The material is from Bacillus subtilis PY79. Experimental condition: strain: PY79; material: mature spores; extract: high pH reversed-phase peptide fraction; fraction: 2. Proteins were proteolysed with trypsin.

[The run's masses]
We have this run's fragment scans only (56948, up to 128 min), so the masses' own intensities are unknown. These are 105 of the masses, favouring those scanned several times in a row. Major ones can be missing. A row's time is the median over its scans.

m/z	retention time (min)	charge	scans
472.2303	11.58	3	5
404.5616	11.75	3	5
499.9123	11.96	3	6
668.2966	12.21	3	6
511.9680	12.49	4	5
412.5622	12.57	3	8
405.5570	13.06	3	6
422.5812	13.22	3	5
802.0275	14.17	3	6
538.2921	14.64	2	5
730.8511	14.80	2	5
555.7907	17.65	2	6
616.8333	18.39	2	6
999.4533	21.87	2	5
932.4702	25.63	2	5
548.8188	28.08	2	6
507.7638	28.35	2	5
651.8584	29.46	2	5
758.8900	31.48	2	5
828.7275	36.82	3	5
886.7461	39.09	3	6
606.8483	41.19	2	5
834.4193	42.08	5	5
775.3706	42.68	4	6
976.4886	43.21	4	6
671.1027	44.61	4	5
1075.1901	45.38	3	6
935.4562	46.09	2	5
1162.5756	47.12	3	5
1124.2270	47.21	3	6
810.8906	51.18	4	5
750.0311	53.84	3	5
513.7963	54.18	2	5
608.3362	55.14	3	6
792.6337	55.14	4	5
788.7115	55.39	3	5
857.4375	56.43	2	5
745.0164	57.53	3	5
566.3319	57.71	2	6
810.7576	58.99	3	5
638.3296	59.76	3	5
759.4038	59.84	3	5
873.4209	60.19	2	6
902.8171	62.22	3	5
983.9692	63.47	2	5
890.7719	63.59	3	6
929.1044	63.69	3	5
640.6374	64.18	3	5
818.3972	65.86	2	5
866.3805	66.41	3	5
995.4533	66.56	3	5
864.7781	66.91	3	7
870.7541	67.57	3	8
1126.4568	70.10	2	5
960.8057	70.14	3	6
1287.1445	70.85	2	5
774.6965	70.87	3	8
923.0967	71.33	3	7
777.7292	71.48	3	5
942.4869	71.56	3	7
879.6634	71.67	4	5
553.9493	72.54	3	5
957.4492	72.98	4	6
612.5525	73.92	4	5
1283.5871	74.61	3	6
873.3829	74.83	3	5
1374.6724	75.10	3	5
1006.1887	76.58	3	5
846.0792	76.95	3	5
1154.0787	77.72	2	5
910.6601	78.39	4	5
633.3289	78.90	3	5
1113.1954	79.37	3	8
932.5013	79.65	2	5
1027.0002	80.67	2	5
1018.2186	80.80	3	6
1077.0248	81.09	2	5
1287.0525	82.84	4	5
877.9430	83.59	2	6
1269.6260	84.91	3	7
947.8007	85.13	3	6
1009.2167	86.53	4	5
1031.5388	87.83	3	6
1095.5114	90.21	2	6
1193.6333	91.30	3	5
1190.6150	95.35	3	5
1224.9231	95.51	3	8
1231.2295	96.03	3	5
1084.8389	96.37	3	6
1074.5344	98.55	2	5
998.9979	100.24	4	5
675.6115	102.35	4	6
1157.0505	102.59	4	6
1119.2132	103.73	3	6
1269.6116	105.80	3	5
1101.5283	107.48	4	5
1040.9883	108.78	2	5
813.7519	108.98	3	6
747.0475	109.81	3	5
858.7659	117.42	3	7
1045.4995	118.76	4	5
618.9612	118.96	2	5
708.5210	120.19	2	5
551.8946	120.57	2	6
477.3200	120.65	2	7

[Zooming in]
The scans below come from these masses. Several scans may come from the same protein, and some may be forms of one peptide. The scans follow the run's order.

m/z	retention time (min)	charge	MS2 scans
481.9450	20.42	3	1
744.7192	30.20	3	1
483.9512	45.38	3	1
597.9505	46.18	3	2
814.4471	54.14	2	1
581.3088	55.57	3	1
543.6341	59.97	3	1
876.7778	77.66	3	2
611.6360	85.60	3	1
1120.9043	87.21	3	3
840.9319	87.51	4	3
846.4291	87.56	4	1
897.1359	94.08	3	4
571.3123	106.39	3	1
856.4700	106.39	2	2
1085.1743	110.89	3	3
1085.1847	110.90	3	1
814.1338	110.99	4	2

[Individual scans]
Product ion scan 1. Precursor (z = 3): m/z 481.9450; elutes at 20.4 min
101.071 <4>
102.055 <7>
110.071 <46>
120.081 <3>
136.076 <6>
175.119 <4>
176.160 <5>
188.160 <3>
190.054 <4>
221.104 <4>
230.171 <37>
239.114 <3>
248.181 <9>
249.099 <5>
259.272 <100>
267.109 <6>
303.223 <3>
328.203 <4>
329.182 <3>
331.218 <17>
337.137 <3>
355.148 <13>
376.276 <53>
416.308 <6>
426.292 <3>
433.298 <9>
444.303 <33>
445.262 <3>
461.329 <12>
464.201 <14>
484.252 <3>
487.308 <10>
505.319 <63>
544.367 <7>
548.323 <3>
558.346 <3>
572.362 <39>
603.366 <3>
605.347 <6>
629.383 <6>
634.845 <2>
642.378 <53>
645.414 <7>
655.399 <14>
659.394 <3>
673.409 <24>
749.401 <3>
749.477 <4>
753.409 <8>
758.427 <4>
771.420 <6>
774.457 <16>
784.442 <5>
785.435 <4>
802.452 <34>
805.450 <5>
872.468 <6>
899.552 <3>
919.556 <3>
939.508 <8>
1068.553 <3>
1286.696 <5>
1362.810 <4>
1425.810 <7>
First choice: [+229.1629]-TLQTEHEK[+229.1629] (99%)
Source protein: Spore germination protein GerD (gerD, P16450)
Fragment ions: 376.276 = y1+, 505.319 = y2+, 642.378 = y3+, 771.420 = y4+, 872.468 = y5+, 331.218 = b1+, 444.303 = b2+, 572.362 = b3+, 673.409 = b4+, 802.452 = b5+, 939.508 = b6+, 1068.553 = b7+, 487.308 = y2-H2O+, 753.409 = y4-H2O+, 426.292 = b2-H2O+, 655.399 = b4-H2O+, 784.442 = b5-H2O+, 303.223 = a1+, 416.308 = a2+, 544.367 = a3+, 645.414 = a4+, 774.457 = a5+, 239.114 = internal-EH-CO, 249.099 = internal-EH-H2O, 267.109 = internal-EH, 101.071 = imm Q, 102.055 = imm E, 110.071 = imm H, 230.171 = intact tag

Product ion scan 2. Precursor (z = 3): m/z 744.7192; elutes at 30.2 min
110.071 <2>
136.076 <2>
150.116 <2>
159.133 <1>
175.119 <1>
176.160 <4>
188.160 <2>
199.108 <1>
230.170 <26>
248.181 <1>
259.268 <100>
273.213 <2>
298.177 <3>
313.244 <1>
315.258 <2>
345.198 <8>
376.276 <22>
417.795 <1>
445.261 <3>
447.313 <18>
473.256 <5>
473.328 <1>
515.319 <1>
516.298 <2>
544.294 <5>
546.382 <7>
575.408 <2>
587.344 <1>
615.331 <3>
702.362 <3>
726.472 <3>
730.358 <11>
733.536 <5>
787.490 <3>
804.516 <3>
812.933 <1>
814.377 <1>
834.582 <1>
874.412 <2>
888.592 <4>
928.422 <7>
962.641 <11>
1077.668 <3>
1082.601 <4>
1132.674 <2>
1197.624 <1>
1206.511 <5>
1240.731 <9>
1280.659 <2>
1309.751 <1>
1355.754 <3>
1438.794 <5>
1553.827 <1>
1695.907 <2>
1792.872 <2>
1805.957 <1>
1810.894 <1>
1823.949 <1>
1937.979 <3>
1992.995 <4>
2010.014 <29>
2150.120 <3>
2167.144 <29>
First choice: [+229.1629]-DQAADM[+15.9949]DYDQTK[+229.1629]K[+229.1629] (99%)
Source protein: Spore germination protein GerD (gerD, P16450)
Fragment ions: 376.276 = y1+, 733.536 = y2+, 834.582 = y3+, 417.795 = y3++, 962.641 = y4+, 1077.668 = y5+, 1240.731 = y6+, 1355.754 = y7+, 345.198 = b1+, 473.256 = b2+, 544.294 = b3+, 615.331 = b4+, 730.358 = b5+, 1438.794 = y8-CH4SO+, 1553.827 = y9-CH4SO+, 1695.907 = y11-CH4SO+, 1823.949 = y12-CH4SO+, 928.422 = b7-CH4SO+, 1206.511 = b9-CH4SO+, 1792.872 = b12-CH4SO+, 445.261 = a2+, 516.298 = a3+, 702.362 = a5+, 136.076 = imm Y, 230.170 = intact tag

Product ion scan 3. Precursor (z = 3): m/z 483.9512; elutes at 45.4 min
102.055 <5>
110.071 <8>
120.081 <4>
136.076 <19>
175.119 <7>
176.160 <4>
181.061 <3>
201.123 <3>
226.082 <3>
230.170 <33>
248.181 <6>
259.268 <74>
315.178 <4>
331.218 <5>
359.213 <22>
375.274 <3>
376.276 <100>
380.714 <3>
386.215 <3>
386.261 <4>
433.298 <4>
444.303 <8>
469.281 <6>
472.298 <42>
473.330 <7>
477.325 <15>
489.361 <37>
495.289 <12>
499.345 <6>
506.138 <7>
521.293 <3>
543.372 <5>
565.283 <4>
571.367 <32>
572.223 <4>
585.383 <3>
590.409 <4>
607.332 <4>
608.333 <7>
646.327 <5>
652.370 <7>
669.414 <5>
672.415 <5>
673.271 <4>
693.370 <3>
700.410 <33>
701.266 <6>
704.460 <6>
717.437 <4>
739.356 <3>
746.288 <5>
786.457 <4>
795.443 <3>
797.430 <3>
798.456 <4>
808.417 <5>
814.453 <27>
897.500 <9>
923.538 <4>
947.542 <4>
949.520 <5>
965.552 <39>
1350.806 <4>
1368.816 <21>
First choice: [+229.1629]-EIVENM[+15.9949]IK[+229.1629] (99%)
Source protein: Protein translocase subunit SecA (secA, P28366)
Fragment ions: 376.276 = y1+, 489.361 = y2+, 359.213 = b1+, 472.298 = b2+, 571.367 = b3+, 700.410 = b4+, 814.453 = b5+, 797.430 = b5-NH3+, 331.218 = a1+, 444.303 = a2+, 543.372 = a3+, 672.415 = a4+, 786.457 = a5+, 102.055 = imm E, 230.170 = intact tag

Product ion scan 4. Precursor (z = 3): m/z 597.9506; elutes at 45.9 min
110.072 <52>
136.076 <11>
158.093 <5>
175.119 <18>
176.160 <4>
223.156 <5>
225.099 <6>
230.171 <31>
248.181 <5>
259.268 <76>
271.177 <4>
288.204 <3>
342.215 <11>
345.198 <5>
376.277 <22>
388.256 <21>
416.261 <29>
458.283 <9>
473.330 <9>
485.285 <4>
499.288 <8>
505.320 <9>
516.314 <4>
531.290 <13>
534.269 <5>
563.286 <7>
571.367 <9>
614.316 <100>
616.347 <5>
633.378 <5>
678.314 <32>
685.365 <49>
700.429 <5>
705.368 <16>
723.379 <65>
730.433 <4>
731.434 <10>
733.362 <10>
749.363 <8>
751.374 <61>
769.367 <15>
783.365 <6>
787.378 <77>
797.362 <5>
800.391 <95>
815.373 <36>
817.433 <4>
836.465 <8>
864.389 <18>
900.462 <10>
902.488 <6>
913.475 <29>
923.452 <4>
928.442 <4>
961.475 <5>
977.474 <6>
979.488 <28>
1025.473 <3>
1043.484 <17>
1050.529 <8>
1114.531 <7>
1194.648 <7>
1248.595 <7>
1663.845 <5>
First choice: [+229.1629]-WM[+15.9949]DHIDAM[+15.9949]DQLR (99%)
Source protein: Protein translocase subunit SecA (secA, P28366)
Fragment ions: 175.119 = y1+, 288.204 = y2+, 416.261 = y3+, 531.290 = y4+, 749.363 = y6+, 864.389 = y7+, 977.474 = y8+, 563.286 = b2+, 678.314 = b3+, 815.373 = b4+, 1043.484 = b6+, 1114.531 = b7+, 158.093 = y1-NH3+, 271.177 = y2-NH3+, 685.365 = y6-CH4SO+, 800.391 = y7-CH4SO+, 913.475 = y8-CH4SO+, 1050.529 = y9-CH4SO+, 499.288 = b2-CH4SO+, 614.316 = b3-CH4SO+, 751.374 = b4-CH4SO+, 797.362 = b4-H2O+, 979.488 = b6-CH4SO+, 1025.473 = b6-H2O+, 388.256 = a1+, 787.378 = a4+, 110.072 = imm H, 230.171 = intact tag

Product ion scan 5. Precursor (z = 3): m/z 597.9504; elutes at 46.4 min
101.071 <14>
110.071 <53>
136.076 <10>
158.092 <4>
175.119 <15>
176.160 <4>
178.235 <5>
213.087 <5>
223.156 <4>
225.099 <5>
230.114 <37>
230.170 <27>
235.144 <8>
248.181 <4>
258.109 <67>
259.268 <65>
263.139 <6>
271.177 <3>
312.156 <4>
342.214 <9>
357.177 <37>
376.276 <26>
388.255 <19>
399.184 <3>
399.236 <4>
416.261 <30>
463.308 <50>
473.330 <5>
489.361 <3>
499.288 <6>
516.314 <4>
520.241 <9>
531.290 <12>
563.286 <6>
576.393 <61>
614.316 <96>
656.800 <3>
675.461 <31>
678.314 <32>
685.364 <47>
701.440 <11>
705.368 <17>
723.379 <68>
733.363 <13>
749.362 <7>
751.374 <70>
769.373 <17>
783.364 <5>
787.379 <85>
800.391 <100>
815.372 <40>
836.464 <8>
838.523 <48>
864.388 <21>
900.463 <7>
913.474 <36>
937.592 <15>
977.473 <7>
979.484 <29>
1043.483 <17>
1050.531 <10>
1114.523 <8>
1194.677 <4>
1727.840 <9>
Same precursor as scan 4. Recurring here: scan 4's b6+, b7+, y1+, y3+, y4+, y6+, y7+ and y8+.
First choice: [+229.1629]-WM[+15.9949]DHIDAM[+15.9949]DQLR (99%)
Source protein: Protein translocase subunit SecA (secA, P28366)
Fragment ions: 175.119 = y1+, 416.261 = y3+, 531.290 = y4+, 749.362 = y6+, 864.388 = y7+, 977.473 = y8+, 563.286 = b2+, 678.314 = b3+, 815.372 = b4+, 1043.483 = b6+, 1114.523 = b7+, 158.092 = y1-NH3+, 271.177 = y2-NH3+, 399.236 = y3-NH3+, 685.364 = y6-CH4SO+, 800.391 = y7-CH4SO+, 913.474 = y8-CH4SO+, 1050.531 = y9-CH4SO+, 499.288 = b2-CH4SO+, 614.316 = b3-CH4SO+, 751.374 = b4-CH4SO+, 399.184 = b4-H2O++, 979.484 = b6-CH4SO+, 388.255 = a1+, 787.379 = a4+, 101.071 = imm Q, 110.071 = imm H, 230.170 = intact tag

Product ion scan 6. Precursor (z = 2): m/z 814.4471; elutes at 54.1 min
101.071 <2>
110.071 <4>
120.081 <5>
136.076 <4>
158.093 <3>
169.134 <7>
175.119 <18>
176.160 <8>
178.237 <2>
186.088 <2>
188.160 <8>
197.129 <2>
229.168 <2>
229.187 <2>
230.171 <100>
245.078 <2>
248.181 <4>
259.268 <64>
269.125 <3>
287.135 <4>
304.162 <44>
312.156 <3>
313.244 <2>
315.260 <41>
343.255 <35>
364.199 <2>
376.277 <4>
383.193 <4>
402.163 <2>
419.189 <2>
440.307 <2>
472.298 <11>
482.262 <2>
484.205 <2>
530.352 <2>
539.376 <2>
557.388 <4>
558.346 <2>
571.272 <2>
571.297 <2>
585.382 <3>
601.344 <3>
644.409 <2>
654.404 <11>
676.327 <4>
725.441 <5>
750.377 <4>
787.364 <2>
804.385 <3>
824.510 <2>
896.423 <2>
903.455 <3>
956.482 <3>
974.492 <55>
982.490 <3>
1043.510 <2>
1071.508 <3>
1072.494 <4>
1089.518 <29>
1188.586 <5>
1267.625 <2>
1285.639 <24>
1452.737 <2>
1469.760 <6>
First choice: [+229.1629]-IPVN[+0.9840]AVQGSLDER (99%)
Source protein: Uncharacterized protein YugN (yugN, O05246)
Fragment ions: 175.119 = y1+, 304.162 = y2+, 419.189 = y3+, 676.327 = y6+, 804.385 = y7+, 903.455 = y8+, 974.492 = y9+, 1089.518 = y10+, 1188.586 = y11+, 1285.639 = y12+, 343.255 = b1+, 440.307 = b2+, 539.376 = b3+, 654.404 = b4+, 725.441 = b5+, 824.510 = b6+, 158.093 = y1-NH3+, 287.135 = y2-NH3+, 402.163 = y3-NH3+, 787.364 = y7-NH3+, 956.482 = y9-H2O+, 1071.508 = y10-H2O+, 1072.494 = y10-NH3+, 1267.625 = y12-H2O+, 315.260 = a1+, 169.134 = internal-PV-CO, 186.088 = internal-QG, 197.129 = internal-PV, 245.078 = internal-DE, 312.156 = internal-PVN[+0.9840], 383.193 = internal-PVN[+0.9840]A, 482.262 = internal-PVN[+0.9840]AV, 101.071 = imm Q, 230.171 = intact tag

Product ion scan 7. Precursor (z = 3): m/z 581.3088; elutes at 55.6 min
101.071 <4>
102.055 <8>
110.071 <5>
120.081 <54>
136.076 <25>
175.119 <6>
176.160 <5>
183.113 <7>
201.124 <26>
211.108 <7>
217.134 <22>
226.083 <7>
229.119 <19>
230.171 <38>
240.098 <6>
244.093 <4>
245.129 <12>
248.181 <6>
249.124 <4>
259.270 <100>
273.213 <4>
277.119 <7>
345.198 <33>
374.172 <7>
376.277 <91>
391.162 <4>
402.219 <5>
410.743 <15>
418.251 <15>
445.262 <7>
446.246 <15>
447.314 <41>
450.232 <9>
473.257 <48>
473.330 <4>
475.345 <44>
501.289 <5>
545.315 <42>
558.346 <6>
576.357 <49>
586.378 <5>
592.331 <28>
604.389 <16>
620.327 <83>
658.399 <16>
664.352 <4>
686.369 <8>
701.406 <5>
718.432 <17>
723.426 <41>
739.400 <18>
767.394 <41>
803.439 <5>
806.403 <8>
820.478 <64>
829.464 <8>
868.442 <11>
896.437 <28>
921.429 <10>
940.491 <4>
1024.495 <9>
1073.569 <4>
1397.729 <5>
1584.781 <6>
First choice: [+229.1629]-DQFFEQNEVK[+229.1629] (99%)
Source protein: Dihydrolipoyllysine-residue succinyltransferase component of 2-oxoglutarate dehydrogenase complex (odhB, P16263)
Fragment ions: 376.277 = y1+, 475.345 = y2+, 604.389 = y3+, 718.432 = y4+, 1397.729 = y9+, 345.198 = b1+, 473.257 = b2+, 620.327 = b3+, 767.394 = b4+, 896.437 = b5+, 1024.495 = b6+, 586.378 = y3-H2O+, 701.406 = y4-NH3+, 829.464 = y5-NH3+, 445.262 = a2+, 592.331 = a3+, 739.400 = a4+, 868.442 = a5+, 201.124 = internal-EV-CO, 211.108 = internal-EV-H2O, 226.083 = internal-NE-H2O, 229.119 = internal-EV, 244.093 = internal-NE, 249.124 = internal-FE-CO, 277.119 = internal-FE, 101.071 = imm Q, 102.055 = imm E, 120.081 = imm F, 230.171 = intact tag

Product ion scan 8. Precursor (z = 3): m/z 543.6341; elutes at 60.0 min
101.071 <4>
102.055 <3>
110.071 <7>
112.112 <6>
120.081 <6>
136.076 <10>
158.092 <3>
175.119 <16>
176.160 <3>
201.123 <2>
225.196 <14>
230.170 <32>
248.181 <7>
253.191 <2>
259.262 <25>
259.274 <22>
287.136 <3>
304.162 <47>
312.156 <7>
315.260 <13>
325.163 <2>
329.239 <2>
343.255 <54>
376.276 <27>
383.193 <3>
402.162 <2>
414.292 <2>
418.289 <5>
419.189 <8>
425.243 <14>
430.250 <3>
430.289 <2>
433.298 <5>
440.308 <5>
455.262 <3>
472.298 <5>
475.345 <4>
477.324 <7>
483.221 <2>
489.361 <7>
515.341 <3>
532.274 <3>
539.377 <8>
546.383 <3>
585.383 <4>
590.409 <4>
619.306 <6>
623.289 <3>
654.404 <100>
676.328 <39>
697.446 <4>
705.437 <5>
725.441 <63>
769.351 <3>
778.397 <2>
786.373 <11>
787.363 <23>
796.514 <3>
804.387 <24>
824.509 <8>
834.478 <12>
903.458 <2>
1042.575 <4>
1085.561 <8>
First choice: [+229.1629]-VPVNSVQGSLDER (99%)
Source protein: a variant or close relative of Uncharacterized protein YugN (yugN, O05246)
Fragment ions: 175.119 = y1+, 304.162 = y2+, 419.189 = y3+, 532.274 = y4+, 619.306 = y5+, 676.328 = y6+, 804.387 = y7+, 903.458 = y8+, 329.239 = b1+, 158.092 = y1-NH3+, 287.136 = y2-NH3+, 402.162 = y3-NH3+, 786.373 = y7-H2O+, 787.363 = y7-NH3+, 101.071 = imm Q, 102.055 = imm E, 230.170 = intact tag

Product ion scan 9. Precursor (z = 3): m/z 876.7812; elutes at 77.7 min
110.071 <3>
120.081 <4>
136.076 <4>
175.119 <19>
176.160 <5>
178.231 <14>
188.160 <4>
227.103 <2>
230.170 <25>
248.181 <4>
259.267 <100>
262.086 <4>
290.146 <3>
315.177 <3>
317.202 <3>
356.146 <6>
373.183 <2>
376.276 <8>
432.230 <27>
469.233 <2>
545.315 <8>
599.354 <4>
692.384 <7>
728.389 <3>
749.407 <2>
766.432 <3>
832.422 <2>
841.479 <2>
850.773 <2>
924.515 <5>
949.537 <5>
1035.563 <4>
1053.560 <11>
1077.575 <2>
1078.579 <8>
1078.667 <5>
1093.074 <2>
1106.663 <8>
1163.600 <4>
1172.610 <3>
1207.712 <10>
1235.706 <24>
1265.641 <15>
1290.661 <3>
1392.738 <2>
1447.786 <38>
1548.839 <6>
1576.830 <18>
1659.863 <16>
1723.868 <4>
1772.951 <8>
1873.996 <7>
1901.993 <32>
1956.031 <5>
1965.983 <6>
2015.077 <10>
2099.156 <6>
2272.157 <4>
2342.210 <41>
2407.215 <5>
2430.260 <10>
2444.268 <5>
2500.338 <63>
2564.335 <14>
First choice: [+229.1629]-SDIFGK[+229.1629]EPDEM[+15.9949]LELIM[+15.9949]DR (99%)
Source protein: Protein translocase subunit SecA (secA, P28366)
Fragment ions: 175.119 = y1+, 290.146 = y2+, 317.202 = b1+, 432.230 = b2+, 545.315 = b3+, 692.384 = b4+, 749.407 = b5+, 1106.663 = b6+, 1235.706 = b7+, 1447.786 = b9+, 1576.830 = b10+, 1723.868 = b11+, 1965.983 = b13+, 373.183 = y3-CH4SO+, 599.354 = y5-CH4SO+, 841.479 = y7-CH4SO+, 1659.863 = b11-CH4SO+, 1772.951 = b12-CH4SO+, 1901.993 = b13-CH4SO+, 2015.077 = b14-CH4SO+, 1078.667 = a6+, 1207.712 = a7+, 1548.839 = a10+, 120.081 = imm F, 230.170 = intact tag

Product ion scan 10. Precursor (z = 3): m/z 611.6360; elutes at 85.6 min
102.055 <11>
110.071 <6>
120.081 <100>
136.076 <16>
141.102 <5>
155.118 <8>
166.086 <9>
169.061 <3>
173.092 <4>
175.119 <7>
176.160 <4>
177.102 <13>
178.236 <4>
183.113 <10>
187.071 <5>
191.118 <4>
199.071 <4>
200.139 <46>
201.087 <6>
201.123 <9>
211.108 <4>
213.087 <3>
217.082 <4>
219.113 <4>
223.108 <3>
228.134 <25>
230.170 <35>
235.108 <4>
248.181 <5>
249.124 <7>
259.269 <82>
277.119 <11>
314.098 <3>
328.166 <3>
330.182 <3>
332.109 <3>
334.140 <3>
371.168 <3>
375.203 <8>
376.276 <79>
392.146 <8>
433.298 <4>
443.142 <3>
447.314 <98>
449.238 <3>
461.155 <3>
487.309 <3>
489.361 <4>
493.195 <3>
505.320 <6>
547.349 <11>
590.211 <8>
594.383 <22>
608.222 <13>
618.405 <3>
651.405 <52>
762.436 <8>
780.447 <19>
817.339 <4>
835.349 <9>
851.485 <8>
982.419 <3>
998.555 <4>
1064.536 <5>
First choice: NIFEDTDFAEGFAK[+229.1629] (99%)
Source protein: Spore germination protein GerD (gerD, P16450)
Fragment ions: 376.276 = y1+, 447.314 = y2+, 594.383 = y3+, 651.405 = y4+, 780.447 = y5+, 851.485 = y6+, 998.555 = y7+, 228.134 = b2+, 375.203 = b3+, 835.349 = b7+, 982.419 = b8+, 762.436 = y5-H2O+, 211.108 = b2-NH3+, 817.339 = b7-H2O+, 200.139 = a2+, 169.061 = internal-EG-H2O, 173.092 = internal-AE-CO, 187.071 = internal-EG, 191.118 = internal-FA-CO, 199.071 = internal-DT-H2O, 201.087 = internal-AE, 217.082 = internal-DT, 219.113 = internal-FA, 249.124 = internal-FE-CO, 277.119 = internal-FE, 314.098 = internal-DTD-H2O, 332.109 = internal-DTD, 334.140 = internal-DFA, 392.146 = internal-FED, 461.155 = internal-EDTD, 493.195 = internal-FEDT, 102.055 = imm E, 120.081 = imm F, 230.170 = intact tag

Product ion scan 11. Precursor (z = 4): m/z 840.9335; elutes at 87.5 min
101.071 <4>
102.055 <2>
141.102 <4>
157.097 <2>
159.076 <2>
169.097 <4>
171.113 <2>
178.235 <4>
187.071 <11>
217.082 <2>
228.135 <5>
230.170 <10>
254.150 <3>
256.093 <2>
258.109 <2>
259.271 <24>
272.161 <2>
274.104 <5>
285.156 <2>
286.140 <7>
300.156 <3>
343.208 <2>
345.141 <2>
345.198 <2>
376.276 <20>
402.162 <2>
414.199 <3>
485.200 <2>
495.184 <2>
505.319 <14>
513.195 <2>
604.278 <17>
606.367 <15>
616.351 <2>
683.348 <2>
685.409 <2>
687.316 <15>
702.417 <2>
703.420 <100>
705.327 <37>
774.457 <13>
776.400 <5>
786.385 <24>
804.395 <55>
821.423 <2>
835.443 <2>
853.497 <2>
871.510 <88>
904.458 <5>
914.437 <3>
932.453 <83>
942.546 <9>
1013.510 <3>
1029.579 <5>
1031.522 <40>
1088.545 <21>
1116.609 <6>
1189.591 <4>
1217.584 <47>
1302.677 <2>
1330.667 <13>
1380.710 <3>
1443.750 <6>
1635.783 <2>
First choice: [+229.1629]-DSGDTVQVGEIIGTISEGAGESSAPAPTEK[+229.1629] (99%)
Source protein: Dihydrolipoyllysine-residue succinyltransferase component of 2-oxoglutarate dehydrogenase complex (odhB, P16263)
Fragment ions: 376.276 = y1+, 505.319 = y2+, 606.367 = y3+, 703.420 = y4+, 774.457 = y5+, 871.510 = y6+, 942.546 = y7+, 1029.579 = y8+, 1116.609 = y9+, 1302.677 = y11+, 345.198 = b1+, 604.278 = b4+, 705.327 = b5+, 804.395 = b6+, 932.453 = b7+, 1031.522 = b8+, 1088.545 = b9+, 1217.584 = b10+, 1330.667 = b11+, 1443.750 = b12+, 685.409 = y4-H2O+, 343.208 = y4-H2O++, 853.497 = y6-H2O+, 687.316 = b5-H2O+, 786.385 = b6-H2O+, 914.437 = b7-H2O+, 1013.510 = b8-H2O+, 776.400 = a6+, 904.458 = a7+, 1189.591 = a10+, 141.102 = internal-AP-CO, 157.097 = internal-VG, 159.076 = internal-GT, 169.097 = internal-AP, 171.113 = internal-IG, 187.071 = internal-GE, 217.082 = internal-DT, 228.135 = internal-VQ, 254.150 = internal-IGT-H2O, 256.093 = internal-GDT-H2O, 258.109 = internal-EGA, 272.161 = internal-IGT, 274.104 = internal-GDT, 285.156 = internal-QVG, 286.140 = internal-VGE, 300.156 = internal-GEI, 345.141 = internal-SEGA, 414.199 = internal-QVGE, 101.071 = imm Q, 102.055 = imm E, 230.170 = intact tag

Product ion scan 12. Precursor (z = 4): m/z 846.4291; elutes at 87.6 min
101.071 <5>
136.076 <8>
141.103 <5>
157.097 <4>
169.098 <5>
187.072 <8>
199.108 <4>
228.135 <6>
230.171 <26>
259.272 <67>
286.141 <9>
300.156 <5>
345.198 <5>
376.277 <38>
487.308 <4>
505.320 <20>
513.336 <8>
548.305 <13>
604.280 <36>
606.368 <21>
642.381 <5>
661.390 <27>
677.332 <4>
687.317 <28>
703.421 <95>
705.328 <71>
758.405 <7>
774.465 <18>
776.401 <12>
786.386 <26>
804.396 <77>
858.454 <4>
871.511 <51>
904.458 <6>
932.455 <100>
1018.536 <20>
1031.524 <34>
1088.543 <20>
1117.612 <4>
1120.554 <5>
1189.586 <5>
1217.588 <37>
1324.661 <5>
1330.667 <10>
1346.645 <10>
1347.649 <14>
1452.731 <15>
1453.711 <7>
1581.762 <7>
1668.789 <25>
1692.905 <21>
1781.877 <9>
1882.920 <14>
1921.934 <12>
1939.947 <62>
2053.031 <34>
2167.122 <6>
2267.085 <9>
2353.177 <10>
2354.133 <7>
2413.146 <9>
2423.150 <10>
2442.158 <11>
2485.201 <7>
Compared with scan 11, this peptide measures about 21.98 Da heavier. Recurring here: scan 11's b10+, b11+, y1+, y2+, y3+, y4+, y5+ and y6+. Moved by the same mass: that scan's y11+ to 1324.661.
First choice: [+229.1629]-DSGDTVQVGEIIGTISEGAGESSAPAPTEK[+229.1629] with a sodium ion in place of a proton (+21.982 Da) (unlocalised) (90%)
Source protein: Dihydrolipoyllysine-residue succinyltransferase component of 2-oxoglutarate dehydrogenase complex (odhB, P16263)
Fragment ions: 376.277 = y1+, 505.320 = y2+, 606.368 = y3+, 703.421 = y4+, 774.465 = y5+, 871.511 = y6+, 1324.661 = y11+, 1452.731 = y13+, 1581.762 = y14+, 1668.789 = y15+, 1781.877 = y16+, 1882.920 = y17+, 1939.947 = y18+, 2053.031 = y19+, 345.198 = b1+, 604.280 = b4+, 705.328 = b5+, 804.396 = b6+, 932.455 = b7+, 1031.524 = b8+, 1088.543 = b9+, 1217.588 = b10+, 1330.667 = b11+, 2267.085 = b21+, 2354.133 = b22+, 487.308 = y2-H2O+, 1921.934 = y18-H2O+, 687.317 = b5-H2O+, 786.386 = b6-H2O+, 2423.150 = b23-H2O+, 677.332 = a5+, 776.401 = a6+, 904.458 = a7+, 1189.586 = a10+, 141.103 = internal-AP-CO, 157.097 = internal-VG, 169.098 = internal-AP, 187.072 = internal-GE, 199.108 = internal-PT, 228.135 = internal-VQ, 286.141 = internal-VGE, 300.156 = internal-GEI, 101.071 = imm Q, 230.171 = intact tag

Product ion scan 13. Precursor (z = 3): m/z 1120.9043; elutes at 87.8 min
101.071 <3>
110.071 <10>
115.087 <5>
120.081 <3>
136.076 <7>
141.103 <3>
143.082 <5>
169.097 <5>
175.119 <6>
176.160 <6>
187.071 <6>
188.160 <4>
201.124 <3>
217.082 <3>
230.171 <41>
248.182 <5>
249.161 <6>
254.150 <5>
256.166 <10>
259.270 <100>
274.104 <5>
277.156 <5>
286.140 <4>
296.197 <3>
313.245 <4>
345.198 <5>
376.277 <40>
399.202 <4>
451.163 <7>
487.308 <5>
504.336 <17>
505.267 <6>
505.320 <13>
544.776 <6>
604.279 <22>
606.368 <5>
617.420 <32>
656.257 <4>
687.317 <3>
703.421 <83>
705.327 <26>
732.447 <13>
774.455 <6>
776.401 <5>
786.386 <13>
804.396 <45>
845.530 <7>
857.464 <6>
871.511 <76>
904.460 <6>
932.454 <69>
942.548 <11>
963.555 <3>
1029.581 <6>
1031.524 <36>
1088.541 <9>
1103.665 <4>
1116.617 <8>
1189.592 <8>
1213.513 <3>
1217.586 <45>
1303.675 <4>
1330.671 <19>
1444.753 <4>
The same neutral mass as scan 11, in a different charge state and at about the same time. The peaks in common include that scan's y2+, y3+, y4+, y5+, y6+, y7+, y8+ and y9+.
First choice: [+229.1629]-DSGDTVQVGEIIGTISEGAGESSAPAPTEK[+229.1629] (99%)
Source protein: Dihydrolipoyllysine-residue succinyltransferase component of 2-oxoglutarate dehydrogenase complex (odhB, P16263)
Fragment ions: 376.277 = y1+, 505.320 = y2+, 606.368 = y3+, 703.421 = y4+, 774.455 = y5+, 871.511 = y6+, 942.548 = y7+, 1029.581 = y8+, 1116.617 = y9+, 345.198 = b1+, 604.279 = b4+, 705.327 = b5+, 804.396 = b6+, 932.454 = b7+, 1031.524 = b8+, 1088.541 = b9+, 1217.586 = b10+, 1330.671 = b11+, 487.308 = y2-H2O+, 687.317 = b5-H2O+, 786.386 = b6-H2O+, 776.401 = a6+, 904.460 = a7+, 1189.592 = a10+, 141.103 = internal-AP-CO, 169.097 = internal-AP, 187.071 = internal-GE, 201.124 = internal-TV, 217.082 = internal-DT, 274.104 = internal-GDT, 286.140 = internal-VGE, 101.071 = imm Q, 230.171 = intact tag

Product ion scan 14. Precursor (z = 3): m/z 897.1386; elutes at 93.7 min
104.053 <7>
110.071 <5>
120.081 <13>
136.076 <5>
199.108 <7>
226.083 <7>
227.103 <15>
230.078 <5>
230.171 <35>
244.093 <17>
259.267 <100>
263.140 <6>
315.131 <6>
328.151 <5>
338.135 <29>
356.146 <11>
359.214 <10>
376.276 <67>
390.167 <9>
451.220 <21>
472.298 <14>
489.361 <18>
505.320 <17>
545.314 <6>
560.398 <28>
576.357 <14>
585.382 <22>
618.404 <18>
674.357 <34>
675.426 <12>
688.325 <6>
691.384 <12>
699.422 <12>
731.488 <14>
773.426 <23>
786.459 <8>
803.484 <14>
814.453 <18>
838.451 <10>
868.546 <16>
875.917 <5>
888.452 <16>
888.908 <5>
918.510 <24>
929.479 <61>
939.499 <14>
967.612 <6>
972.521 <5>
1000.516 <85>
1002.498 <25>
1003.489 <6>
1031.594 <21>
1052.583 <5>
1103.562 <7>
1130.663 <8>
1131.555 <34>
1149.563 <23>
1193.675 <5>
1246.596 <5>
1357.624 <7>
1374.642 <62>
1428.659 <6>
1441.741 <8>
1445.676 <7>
First choice: [+229.1629]-ELLNDDAMN[+0.9840]EALVIDQDAIK[+229.1629] (50%); else [+229.1629]-ELLNDDAMNEALVIDQDAIK[+229.1629] picked at isotope +1 (35%)
Source protein: Spore germination protein GerD (gerD, P16450)
Fragment ions for the first candidate: 376.276 = y1+, 489.361 = y2+, 560.398 = y3+, 675.426 = y4+, 803.484 = y5+, 918.510 = y6+, 1031.594 = y7+, 1130.663 = y8+, 359.214 = b1+, 472.298 = b2+, 585.382 = b3+, 699.422 = b4+, 814.453 = b5+, 929.479 = b6+, 1000.516 = b7+, 1131.555 = b8+, 1246.596 = b9+, 786.459 = y5-NH3+, 1357.624 = b10-H2O+, 1428.659 = b11-H2O+, 972.521 = a7+, 1103.562 = a8+, 230.078 = internal-ND, 244.093 = internal-DQ, 315.131 = internal-QDA, 104.053 = imm M, 230.171 = intact tag

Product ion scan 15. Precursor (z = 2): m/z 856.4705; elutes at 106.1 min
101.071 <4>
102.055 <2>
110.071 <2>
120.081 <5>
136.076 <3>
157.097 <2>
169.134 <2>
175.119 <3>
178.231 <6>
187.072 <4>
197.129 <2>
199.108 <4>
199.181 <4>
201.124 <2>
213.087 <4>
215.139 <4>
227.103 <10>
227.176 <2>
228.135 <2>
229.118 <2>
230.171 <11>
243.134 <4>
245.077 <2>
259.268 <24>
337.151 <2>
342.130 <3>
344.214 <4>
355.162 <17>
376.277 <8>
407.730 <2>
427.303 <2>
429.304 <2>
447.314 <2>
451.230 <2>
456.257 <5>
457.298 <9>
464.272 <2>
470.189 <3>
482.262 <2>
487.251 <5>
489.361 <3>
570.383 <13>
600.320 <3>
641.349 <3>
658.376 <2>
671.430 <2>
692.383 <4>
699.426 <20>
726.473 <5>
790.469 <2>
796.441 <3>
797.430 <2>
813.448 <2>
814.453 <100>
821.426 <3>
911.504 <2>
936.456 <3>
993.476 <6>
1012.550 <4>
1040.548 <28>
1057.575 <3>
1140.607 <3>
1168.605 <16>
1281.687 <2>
First choice: [+229.1629]-NLLEDPEQLLLEG (99%)
Source protein: Dihydrolipoyllysine-residue succinyltransferase component of 2-oxoglutarate dehydrogenase complex (odhB, P16263)
Fragment ions: 344.214 = b1+, 457.298 = b2+, 570.383 = b3+, 699.426 = b4+, 814.453 = b5+, 911.504 = b6+, 1040.548 = b7+, 1168.605 = b8+, 1281.687 = b9+, 187.072 = y2-H2O+, 796.441 = b5-H2O+, 797.430 = b5-NH3+, 429.304 = a2+, 671.430 = a4+, 1012.550 = a7+, 1140.607 = a8+, 199.108 = internal-PE-CO, 199.181 = internal-LL-CO, 213.087 = internal-DP, 215.139 = internal-LE-CO, 227.103 = internal-PE, 227.176 = internal-LL, 243.134 = internal-LE, 245.077 = internal-ED, 337.151 = internal-PEQ-H2O, 342.130 = internal-EDP, 355.162 = internal-PEQ, 470.189 = internal-DPEQ, 101.071 = imm Q, 102.055 = imm E, 230.171 = intact tag

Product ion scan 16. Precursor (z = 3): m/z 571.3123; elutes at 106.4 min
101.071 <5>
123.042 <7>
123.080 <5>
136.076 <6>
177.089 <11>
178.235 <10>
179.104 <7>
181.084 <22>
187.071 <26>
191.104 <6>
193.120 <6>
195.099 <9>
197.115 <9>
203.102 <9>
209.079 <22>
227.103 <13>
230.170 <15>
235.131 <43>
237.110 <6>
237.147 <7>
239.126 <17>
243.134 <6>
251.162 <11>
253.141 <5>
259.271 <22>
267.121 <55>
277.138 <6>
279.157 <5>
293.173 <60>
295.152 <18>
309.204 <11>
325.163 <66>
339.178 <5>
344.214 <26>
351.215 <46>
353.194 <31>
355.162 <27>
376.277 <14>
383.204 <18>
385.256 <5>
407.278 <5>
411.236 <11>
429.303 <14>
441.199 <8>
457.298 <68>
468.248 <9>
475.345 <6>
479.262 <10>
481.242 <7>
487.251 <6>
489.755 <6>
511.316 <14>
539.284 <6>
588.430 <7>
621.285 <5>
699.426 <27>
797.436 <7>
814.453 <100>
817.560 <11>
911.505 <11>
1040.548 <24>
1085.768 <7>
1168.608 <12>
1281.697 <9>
The same neutral mass as scan 15, in a different charge state and at about the same time. Shared peaks include that scan's b1+, b2+, b4+, b5+, b6+, b7+, b8+ and b9+.
First choice: [+229.1629]-NLLEDPEQLLLEG (90%)
Source protein: Dihydrolipoyllysine-residue succinyltransferase component of 2-oxoglutarate dehydrogenase complex (odhB, P16263)
Fragment ions: 344.214 = b1+, 457.298 = b2+, 699.426 = b4+, 814.453 = b5+, 911.505 = b6+, 1040.548 = b7+, 1168.608 = b8+, 1281.697 = b9+, 187.071 = y2-H2O+, 429.303 = a2+, 355.162 = internal-PEQ, 468.248 = internal-PEQL, 101.071 = imm Q, 230.170 = intact tag

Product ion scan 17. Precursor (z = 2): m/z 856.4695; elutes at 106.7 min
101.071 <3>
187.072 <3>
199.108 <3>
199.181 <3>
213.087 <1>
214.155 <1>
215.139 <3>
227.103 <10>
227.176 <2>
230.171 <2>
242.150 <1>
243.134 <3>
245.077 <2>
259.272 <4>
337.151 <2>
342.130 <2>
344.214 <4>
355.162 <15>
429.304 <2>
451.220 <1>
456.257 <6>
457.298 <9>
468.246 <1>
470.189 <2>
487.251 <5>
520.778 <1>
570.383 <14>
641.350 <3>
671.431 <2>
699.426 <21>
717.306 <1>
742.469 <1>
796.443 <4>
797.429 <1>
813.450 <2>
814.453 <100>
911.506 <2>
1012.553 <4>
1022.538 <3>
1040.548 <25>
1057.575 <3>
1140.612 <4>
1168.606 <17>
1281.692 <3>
The same precursor as scan 15. Shared peaks include scan 15's b2+, b3+, b4+, b5+, b6+, b7+, b8+ and b9+.
First choice: [+229.1629]-NLLEDPEQLLLEG (99%)
Source protein: Dihydrolipoyllysine-residue succinyltransferase component of 2-oxoglutarate dehydrogenase complex (odhB, P16263)
Fragment ions: 344.214 = b1+, 457.298 = b2+, 570.383 = b3+, 699.426 = b4+, 814.453 = b5+, 911.506 = b6+, 1040.548 = b7+, 1168.606 = b8+, 1281.692 = b9+, 187.072 = y2-H2O+, 796.443 = b5-H2O+, 797.429 = b5-NH3+, 1022.538 = b7-H2O+, 429.304 = a2+, 671.431 = a4+, 1012.553 = a7+, 1140.612 = a8+, 199.108 = internal-PE-CO, 199.181 = internal-LL-CO, 213.087 = internal-DP, 214.155 = internal-QL-CO, 215.139 = internal-LE-CO, 227.103 = internal-PE, 227.176 = internal-LL, 242.150 = internal-QL, 243.134 = internal-LE, 245.077 = internal-ED, 337.151 = internal-PEQ-H2O, 342.130 = internal-EDP, 355.162 = internal-PEQ, 468.246 = internal-PEQL, 470.189 = internal-DPEQ, 101.071 = imm Q, 230.171 = intact tag

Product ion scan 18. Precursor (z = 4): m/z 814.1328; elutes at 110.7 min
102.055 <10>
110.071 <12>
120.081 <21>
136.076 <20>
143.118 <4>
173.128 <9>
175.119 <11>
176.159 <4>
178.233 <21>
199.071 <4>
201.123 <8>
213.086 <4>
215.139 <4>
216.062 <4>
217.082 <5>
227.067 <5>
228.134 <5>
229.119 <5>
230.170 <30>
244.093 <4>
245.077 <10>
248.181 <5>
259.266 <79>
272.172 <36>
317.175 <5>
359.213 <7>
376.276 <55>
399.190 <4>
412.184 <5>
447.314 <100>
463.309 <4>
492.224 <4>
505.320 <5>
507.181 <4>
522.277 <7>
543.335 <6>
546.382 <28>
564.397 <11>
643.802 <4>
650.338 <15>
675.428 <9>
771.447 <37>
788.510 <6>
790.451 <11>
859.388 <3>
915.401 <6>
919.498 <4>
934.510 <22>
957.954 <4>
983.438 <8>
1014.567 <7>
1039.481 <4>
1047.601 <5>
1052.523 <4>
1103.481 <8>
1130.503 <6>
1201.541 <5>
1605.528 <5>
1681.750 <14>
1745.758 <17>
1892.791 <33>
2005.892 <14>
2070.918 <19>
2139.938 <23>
First choice: [+229.1629]-EYQM[+15.9949]EGFAMFEHM[+15.9949]IESIEDEVAK[+229.1629] (65%); else [+229.1629]-EYQM[+15.9949]EGFAM[+15.9949]FEHMIESIEDEVAK[+229.1629] (35%)
Source protein: Protein translocase subunit SecA (secA, P28366)
Fragment ions for the first candidate: 376.276 = y1+, 447.314 = y2+, 546.382 = y3+, 675.428 = y4+, 790.451 = y5+, 919.498 = y6+, 359.213 = b1+, 522.277 = b2+, 650.338 = b3+, 983.438 = b6+, 1130.503 = b7+, 1201.541 = b8+, 1745.758 = b12+, 1892.791 = b13+, 2005.892 = b14+, 1014.567 = y7-H2O+, 1681.750 = b12-CH4SO+, 2070.918 = b15-CH4SO+, 173.128 = internal-SI-CO, 199.071 = internal-ES-H2O, 201.123 = internal-SI, 217.082 = internal-ES, 227.067 = internal-ED-H2O, 229.119 = internal-EV, 245.077 = internal-ED, 102.055 = imm E, 110.071 = imm H, 120.081 = imm F, 136.076 = imm Y, 230.170 = intact tag

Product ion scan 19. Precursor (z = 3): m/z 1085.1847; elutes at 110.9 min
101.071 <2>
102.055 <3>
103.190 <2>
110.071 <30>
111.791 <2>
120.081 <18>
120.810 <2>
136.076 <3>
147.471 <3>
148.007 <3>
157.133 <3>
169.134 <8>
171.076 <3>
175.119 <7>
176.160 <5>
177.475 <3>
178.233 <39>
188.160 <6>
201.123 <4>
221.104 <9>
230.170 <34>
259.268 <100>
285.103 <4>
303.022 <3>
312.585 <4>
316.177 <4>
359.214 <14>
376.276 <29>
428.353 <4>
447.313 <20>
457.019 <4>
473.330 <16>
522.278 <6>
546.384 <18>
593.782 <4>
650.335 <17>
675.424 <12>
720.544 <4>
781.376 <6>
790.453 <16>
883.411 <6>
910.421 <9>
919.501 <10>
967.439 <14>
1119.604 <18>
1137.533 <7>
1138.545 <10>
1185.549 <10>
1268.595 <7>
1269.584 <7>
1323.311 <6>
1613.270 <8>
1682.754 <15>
First choice: [+229.1629]-EYQMEGFAM[+15.9949]FEHM[+15.9949]IESIEDEVAK[+229.1629] (90%)
Source protein: Protein translocase subunit SecA (secA, P28366)
Fragment ions: 376.276 = y1+, 447.313 = y2+, 546.384 = y3+, 675.424 = y4+, 790.453 = y5+, 919.501 = y6+, 1119.604 = y8+, 359.214 = b1+, 522.278 = b2+, 650.335 = b3+, 781.376 = b4+, 910.421 = b5+, 967.439 = b6+, 1185.549 = b8+, 201.123 = internal-SI, 285.103 = internal-HM[+15.9949], 101.071 = imm Q, 102.055 = imm E, 110.071 = imm H, 120.081 = imm F, 136.076 = imm Y, 230.170 = intact tag

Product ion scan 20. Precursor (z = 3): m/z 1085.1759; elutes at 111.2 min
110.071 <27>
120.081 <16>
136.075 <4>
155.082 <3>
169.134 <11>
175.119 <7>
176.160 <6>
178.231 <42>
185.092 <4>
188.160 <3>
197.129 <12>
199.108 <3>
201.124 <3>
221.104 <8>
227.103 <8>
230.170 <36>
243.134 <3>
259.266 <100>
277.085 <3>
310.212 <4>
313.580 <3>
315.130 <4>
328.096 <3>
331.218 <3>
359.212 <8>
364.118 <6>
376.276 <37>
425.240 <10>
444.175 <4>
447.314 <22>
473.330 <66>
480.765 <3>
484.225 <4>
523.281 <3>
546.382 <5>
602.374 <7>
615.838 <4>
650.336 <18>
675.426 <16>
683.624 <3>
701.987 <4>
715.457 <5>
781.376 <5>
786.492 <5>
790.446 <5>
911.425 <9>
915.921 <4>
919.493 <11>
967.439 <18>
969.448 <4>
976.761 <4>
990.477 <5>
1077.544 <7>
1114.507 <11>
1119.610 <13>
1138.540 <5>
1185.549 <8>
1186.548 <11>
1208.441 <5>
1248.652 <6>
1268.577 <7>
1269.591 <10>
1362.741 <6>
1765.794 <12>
Same precursor as scan 19 and at about the same time. Recurring here: scan 19's b8+, y1+, y2+, y3+, y4+, y5+, y6+ and y8+.
First choice: [+229.1629]-EYQMEGFAM[+15.9949]FEHM[+15.9949]IESIEDEVAK[+229.1629] (99%)
Source protein: Protein translocase subunit SecA (secA, P28366)
Fragment ions: 376.276 = y1+, 447.314 = y2+, 546.382 = y3+, 675.426 = y4+, 790.446 = y5+, 919.493 = y6+, 1119.610 = y8+, 1248.652 = y9+, 911.425 = y21+++, 359.212 = b1+, 650.336 = b3+, 781.376 = b4+, 967.439 = b6+, 1114.507 = b7+, 1185.549 = b8+, 1268.577 = b9-CH4SO+, 331.218 = a1+, 110.071 = imm H, 120.081 = imm F, 136.075 = imm Y, 230.170 = intact tag, 1186.548 = b8+ M+1, 1269.591 = b9-CH4SO+ M+1

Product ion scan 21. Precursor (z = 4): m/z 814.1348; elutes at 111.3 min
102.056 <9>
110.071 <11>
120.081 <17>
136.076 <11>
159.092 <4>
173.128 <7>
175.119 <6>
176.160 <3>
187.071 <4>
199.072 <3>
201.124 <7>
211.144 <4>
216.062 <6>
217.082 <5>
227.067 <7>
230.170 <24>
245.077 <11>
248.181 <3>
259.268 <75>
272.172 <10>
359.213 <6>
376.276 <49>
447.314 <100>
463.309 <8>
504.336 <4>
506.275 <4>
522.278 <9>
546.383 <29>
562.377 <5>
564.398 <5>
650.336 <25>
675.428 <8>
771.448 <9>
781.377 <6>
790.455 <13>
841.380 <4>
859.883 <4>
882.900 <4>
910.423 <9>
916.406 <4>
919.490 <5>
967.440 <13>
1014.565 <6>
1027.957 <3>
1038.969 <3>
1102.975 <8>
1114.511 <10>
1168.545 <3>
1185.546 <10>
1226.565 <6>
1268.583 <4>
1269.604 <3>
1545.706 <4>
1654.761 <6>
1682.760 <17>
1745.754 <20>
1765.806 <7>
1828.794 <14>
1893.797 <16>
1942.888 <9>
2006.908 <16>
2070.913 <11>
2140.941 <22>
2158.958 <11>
Same neutral mass as scan 20, in a different charge state and at about the same time. The peaks in common include scan 20's b7+, b8+, y1+, y2+, y3+, y4+, y5+ and y6+.
First choice: [+229.1629]-EYQMEGFAM[+15.9949]FEHM[+15.9949]IESIEDEVAK[+229.1629] (99%)
Source protein: Protein translocase subunit SecA (secA, P28366)
Fragment ions: 376.276 = y1+, 447.314 = y2+, 546.383 = y3+, 675.428 = y4+, 790.455 = y5+, 919.490 = y6+, 359.213 = b1+, 522.278 = b2+, 650.336 = b3+, 781.377 = b4+, 910.423 = b5+, 967.440 = b6+, 1114.511 = b7+, 1185.546 = b8+, 1745.754 = b12+, 1014.565 = y7-H2O+, 1268.583 = b9-CH4SO+, 1828.794 = b13-CH4SO+, 2070.913 = b15-CH4SO+, 1102.975 = b16-NH3++, 173.128 = internal-SI-CO, 187.071 = internal-EG, 199.072 = internal-ES-H2O, 201.124 = internal-SI, 217.082 = internal-ES, 227.067 = internal-ED-H2O, 245.077 = internal-ED, 102.056 = imm E, 110.071 = imm H, 120.081 = imm F, 136.076 = imm Y, 230.170 = intact tag

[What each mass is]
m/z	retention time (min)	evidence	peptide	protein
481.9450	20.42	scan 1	[+229.1629]-TLQTEHEK[+229.1629]	gerD
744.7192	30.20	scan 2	[+229.1629]-DQAADM[+15.9949]DYDQTK[+229.1629]K[+229.1629]	gerD
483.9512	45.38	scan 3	[+229.1629]-EIVENM[+15.9949]IK[+229.1629]	secA
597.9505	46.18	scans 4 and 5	[+229.1629]-WM[+15.9949]DHIDAM[+15.9949]DQLR	secA
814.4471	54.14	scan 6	[+229.1629]-IPVN[+0.9840]AVQGSLDER	yugN
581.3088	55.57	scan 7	[+229.1629]-DQFFEQNEVK[+229.1629]	odhB
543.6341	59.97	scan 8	[+229.1629]-VPVNSVQGSLDER	a variant or close relative of yugN
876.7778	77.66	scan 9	[+229.1629]-SDIFGK[+229.1629]EPDEM[+15.9949]LELIM[+15.9949]DR	secA
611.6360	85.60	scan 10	NIFEDTDFAEGFAK[+229.1629]	gerD
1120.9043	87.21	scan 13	[+229.1629]-DSGDTVQVGEIIGTISEGAGESSAPAPTEK[+229.1629]	odhB
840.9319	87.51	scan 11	[+229.1629]-DSGDTVQVGEIIGTISEGAGESSAPAPTEK[+229.1629]	odhB
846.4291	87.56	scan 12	[+229.1629]-DSGDTVQVGEIIGTISEGAGESSAPAPTEK[+229.1629] + a sodium ion in place of a proton (+21.982 Da) (site open)	odhB
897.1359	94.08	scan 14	[+229.1629]-ELLNDDAMN[+0.9840]EALVIDQDAIK[+229.1629] (uncertain)	gerD
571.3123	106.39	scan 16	[+229.1629]-NLLEDPEQLLLEG	odhB
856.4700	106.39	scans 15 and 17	[+229.1629]-NLLEDPEQLLLEG	odhB
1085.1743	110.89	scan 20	[+229.1629]-EYQMEGFAM[+15.9949]FEHM[+15.9949]IESIEDEVAK[+229.1629]	secA
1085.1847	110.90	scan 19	[+229.1629]-EYQMEGFAM[+15.9949]FEHM[+15.9949]IESIEDEVAK[+229.1629]	secA
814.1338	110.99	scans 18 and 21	[+229.1629]-EYQMEGFAM[+15.9949]FEHM[+15.9949]IESIEDEVAK[+229.1629]	secA

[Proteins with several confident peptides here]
- Scans 1, 2, 10 and 14: 4 peptides of Spore germination protein GerD (gerD, P16450). These scans cover residues 24-36, 53-72 and 90-111 of its 185 residues.
- Scans 3, 4, 5, 9, 18, 19, 20 and 21: 4 peptides of Protein translocase subunit SecA (secA, P28366). These scans cover residues 625-632, 674-691, 724-735 and 751-773 of its 841 residues.
- Scans 6 and 8: 2 peptides of Uncharacterized protein YugN (yugN, O05246) or of its close relatives.
- Scans 7, 11, 12, 13, 15, 16 and 17: 3 peptides of Dihydrolipoyllysine-residue succinyltransferase component of 2-oxoglutarate dehydrogenase complex (odhB, P16263). These scans cover residues 61-90, 233-242 and 405-417 of its 417 residues.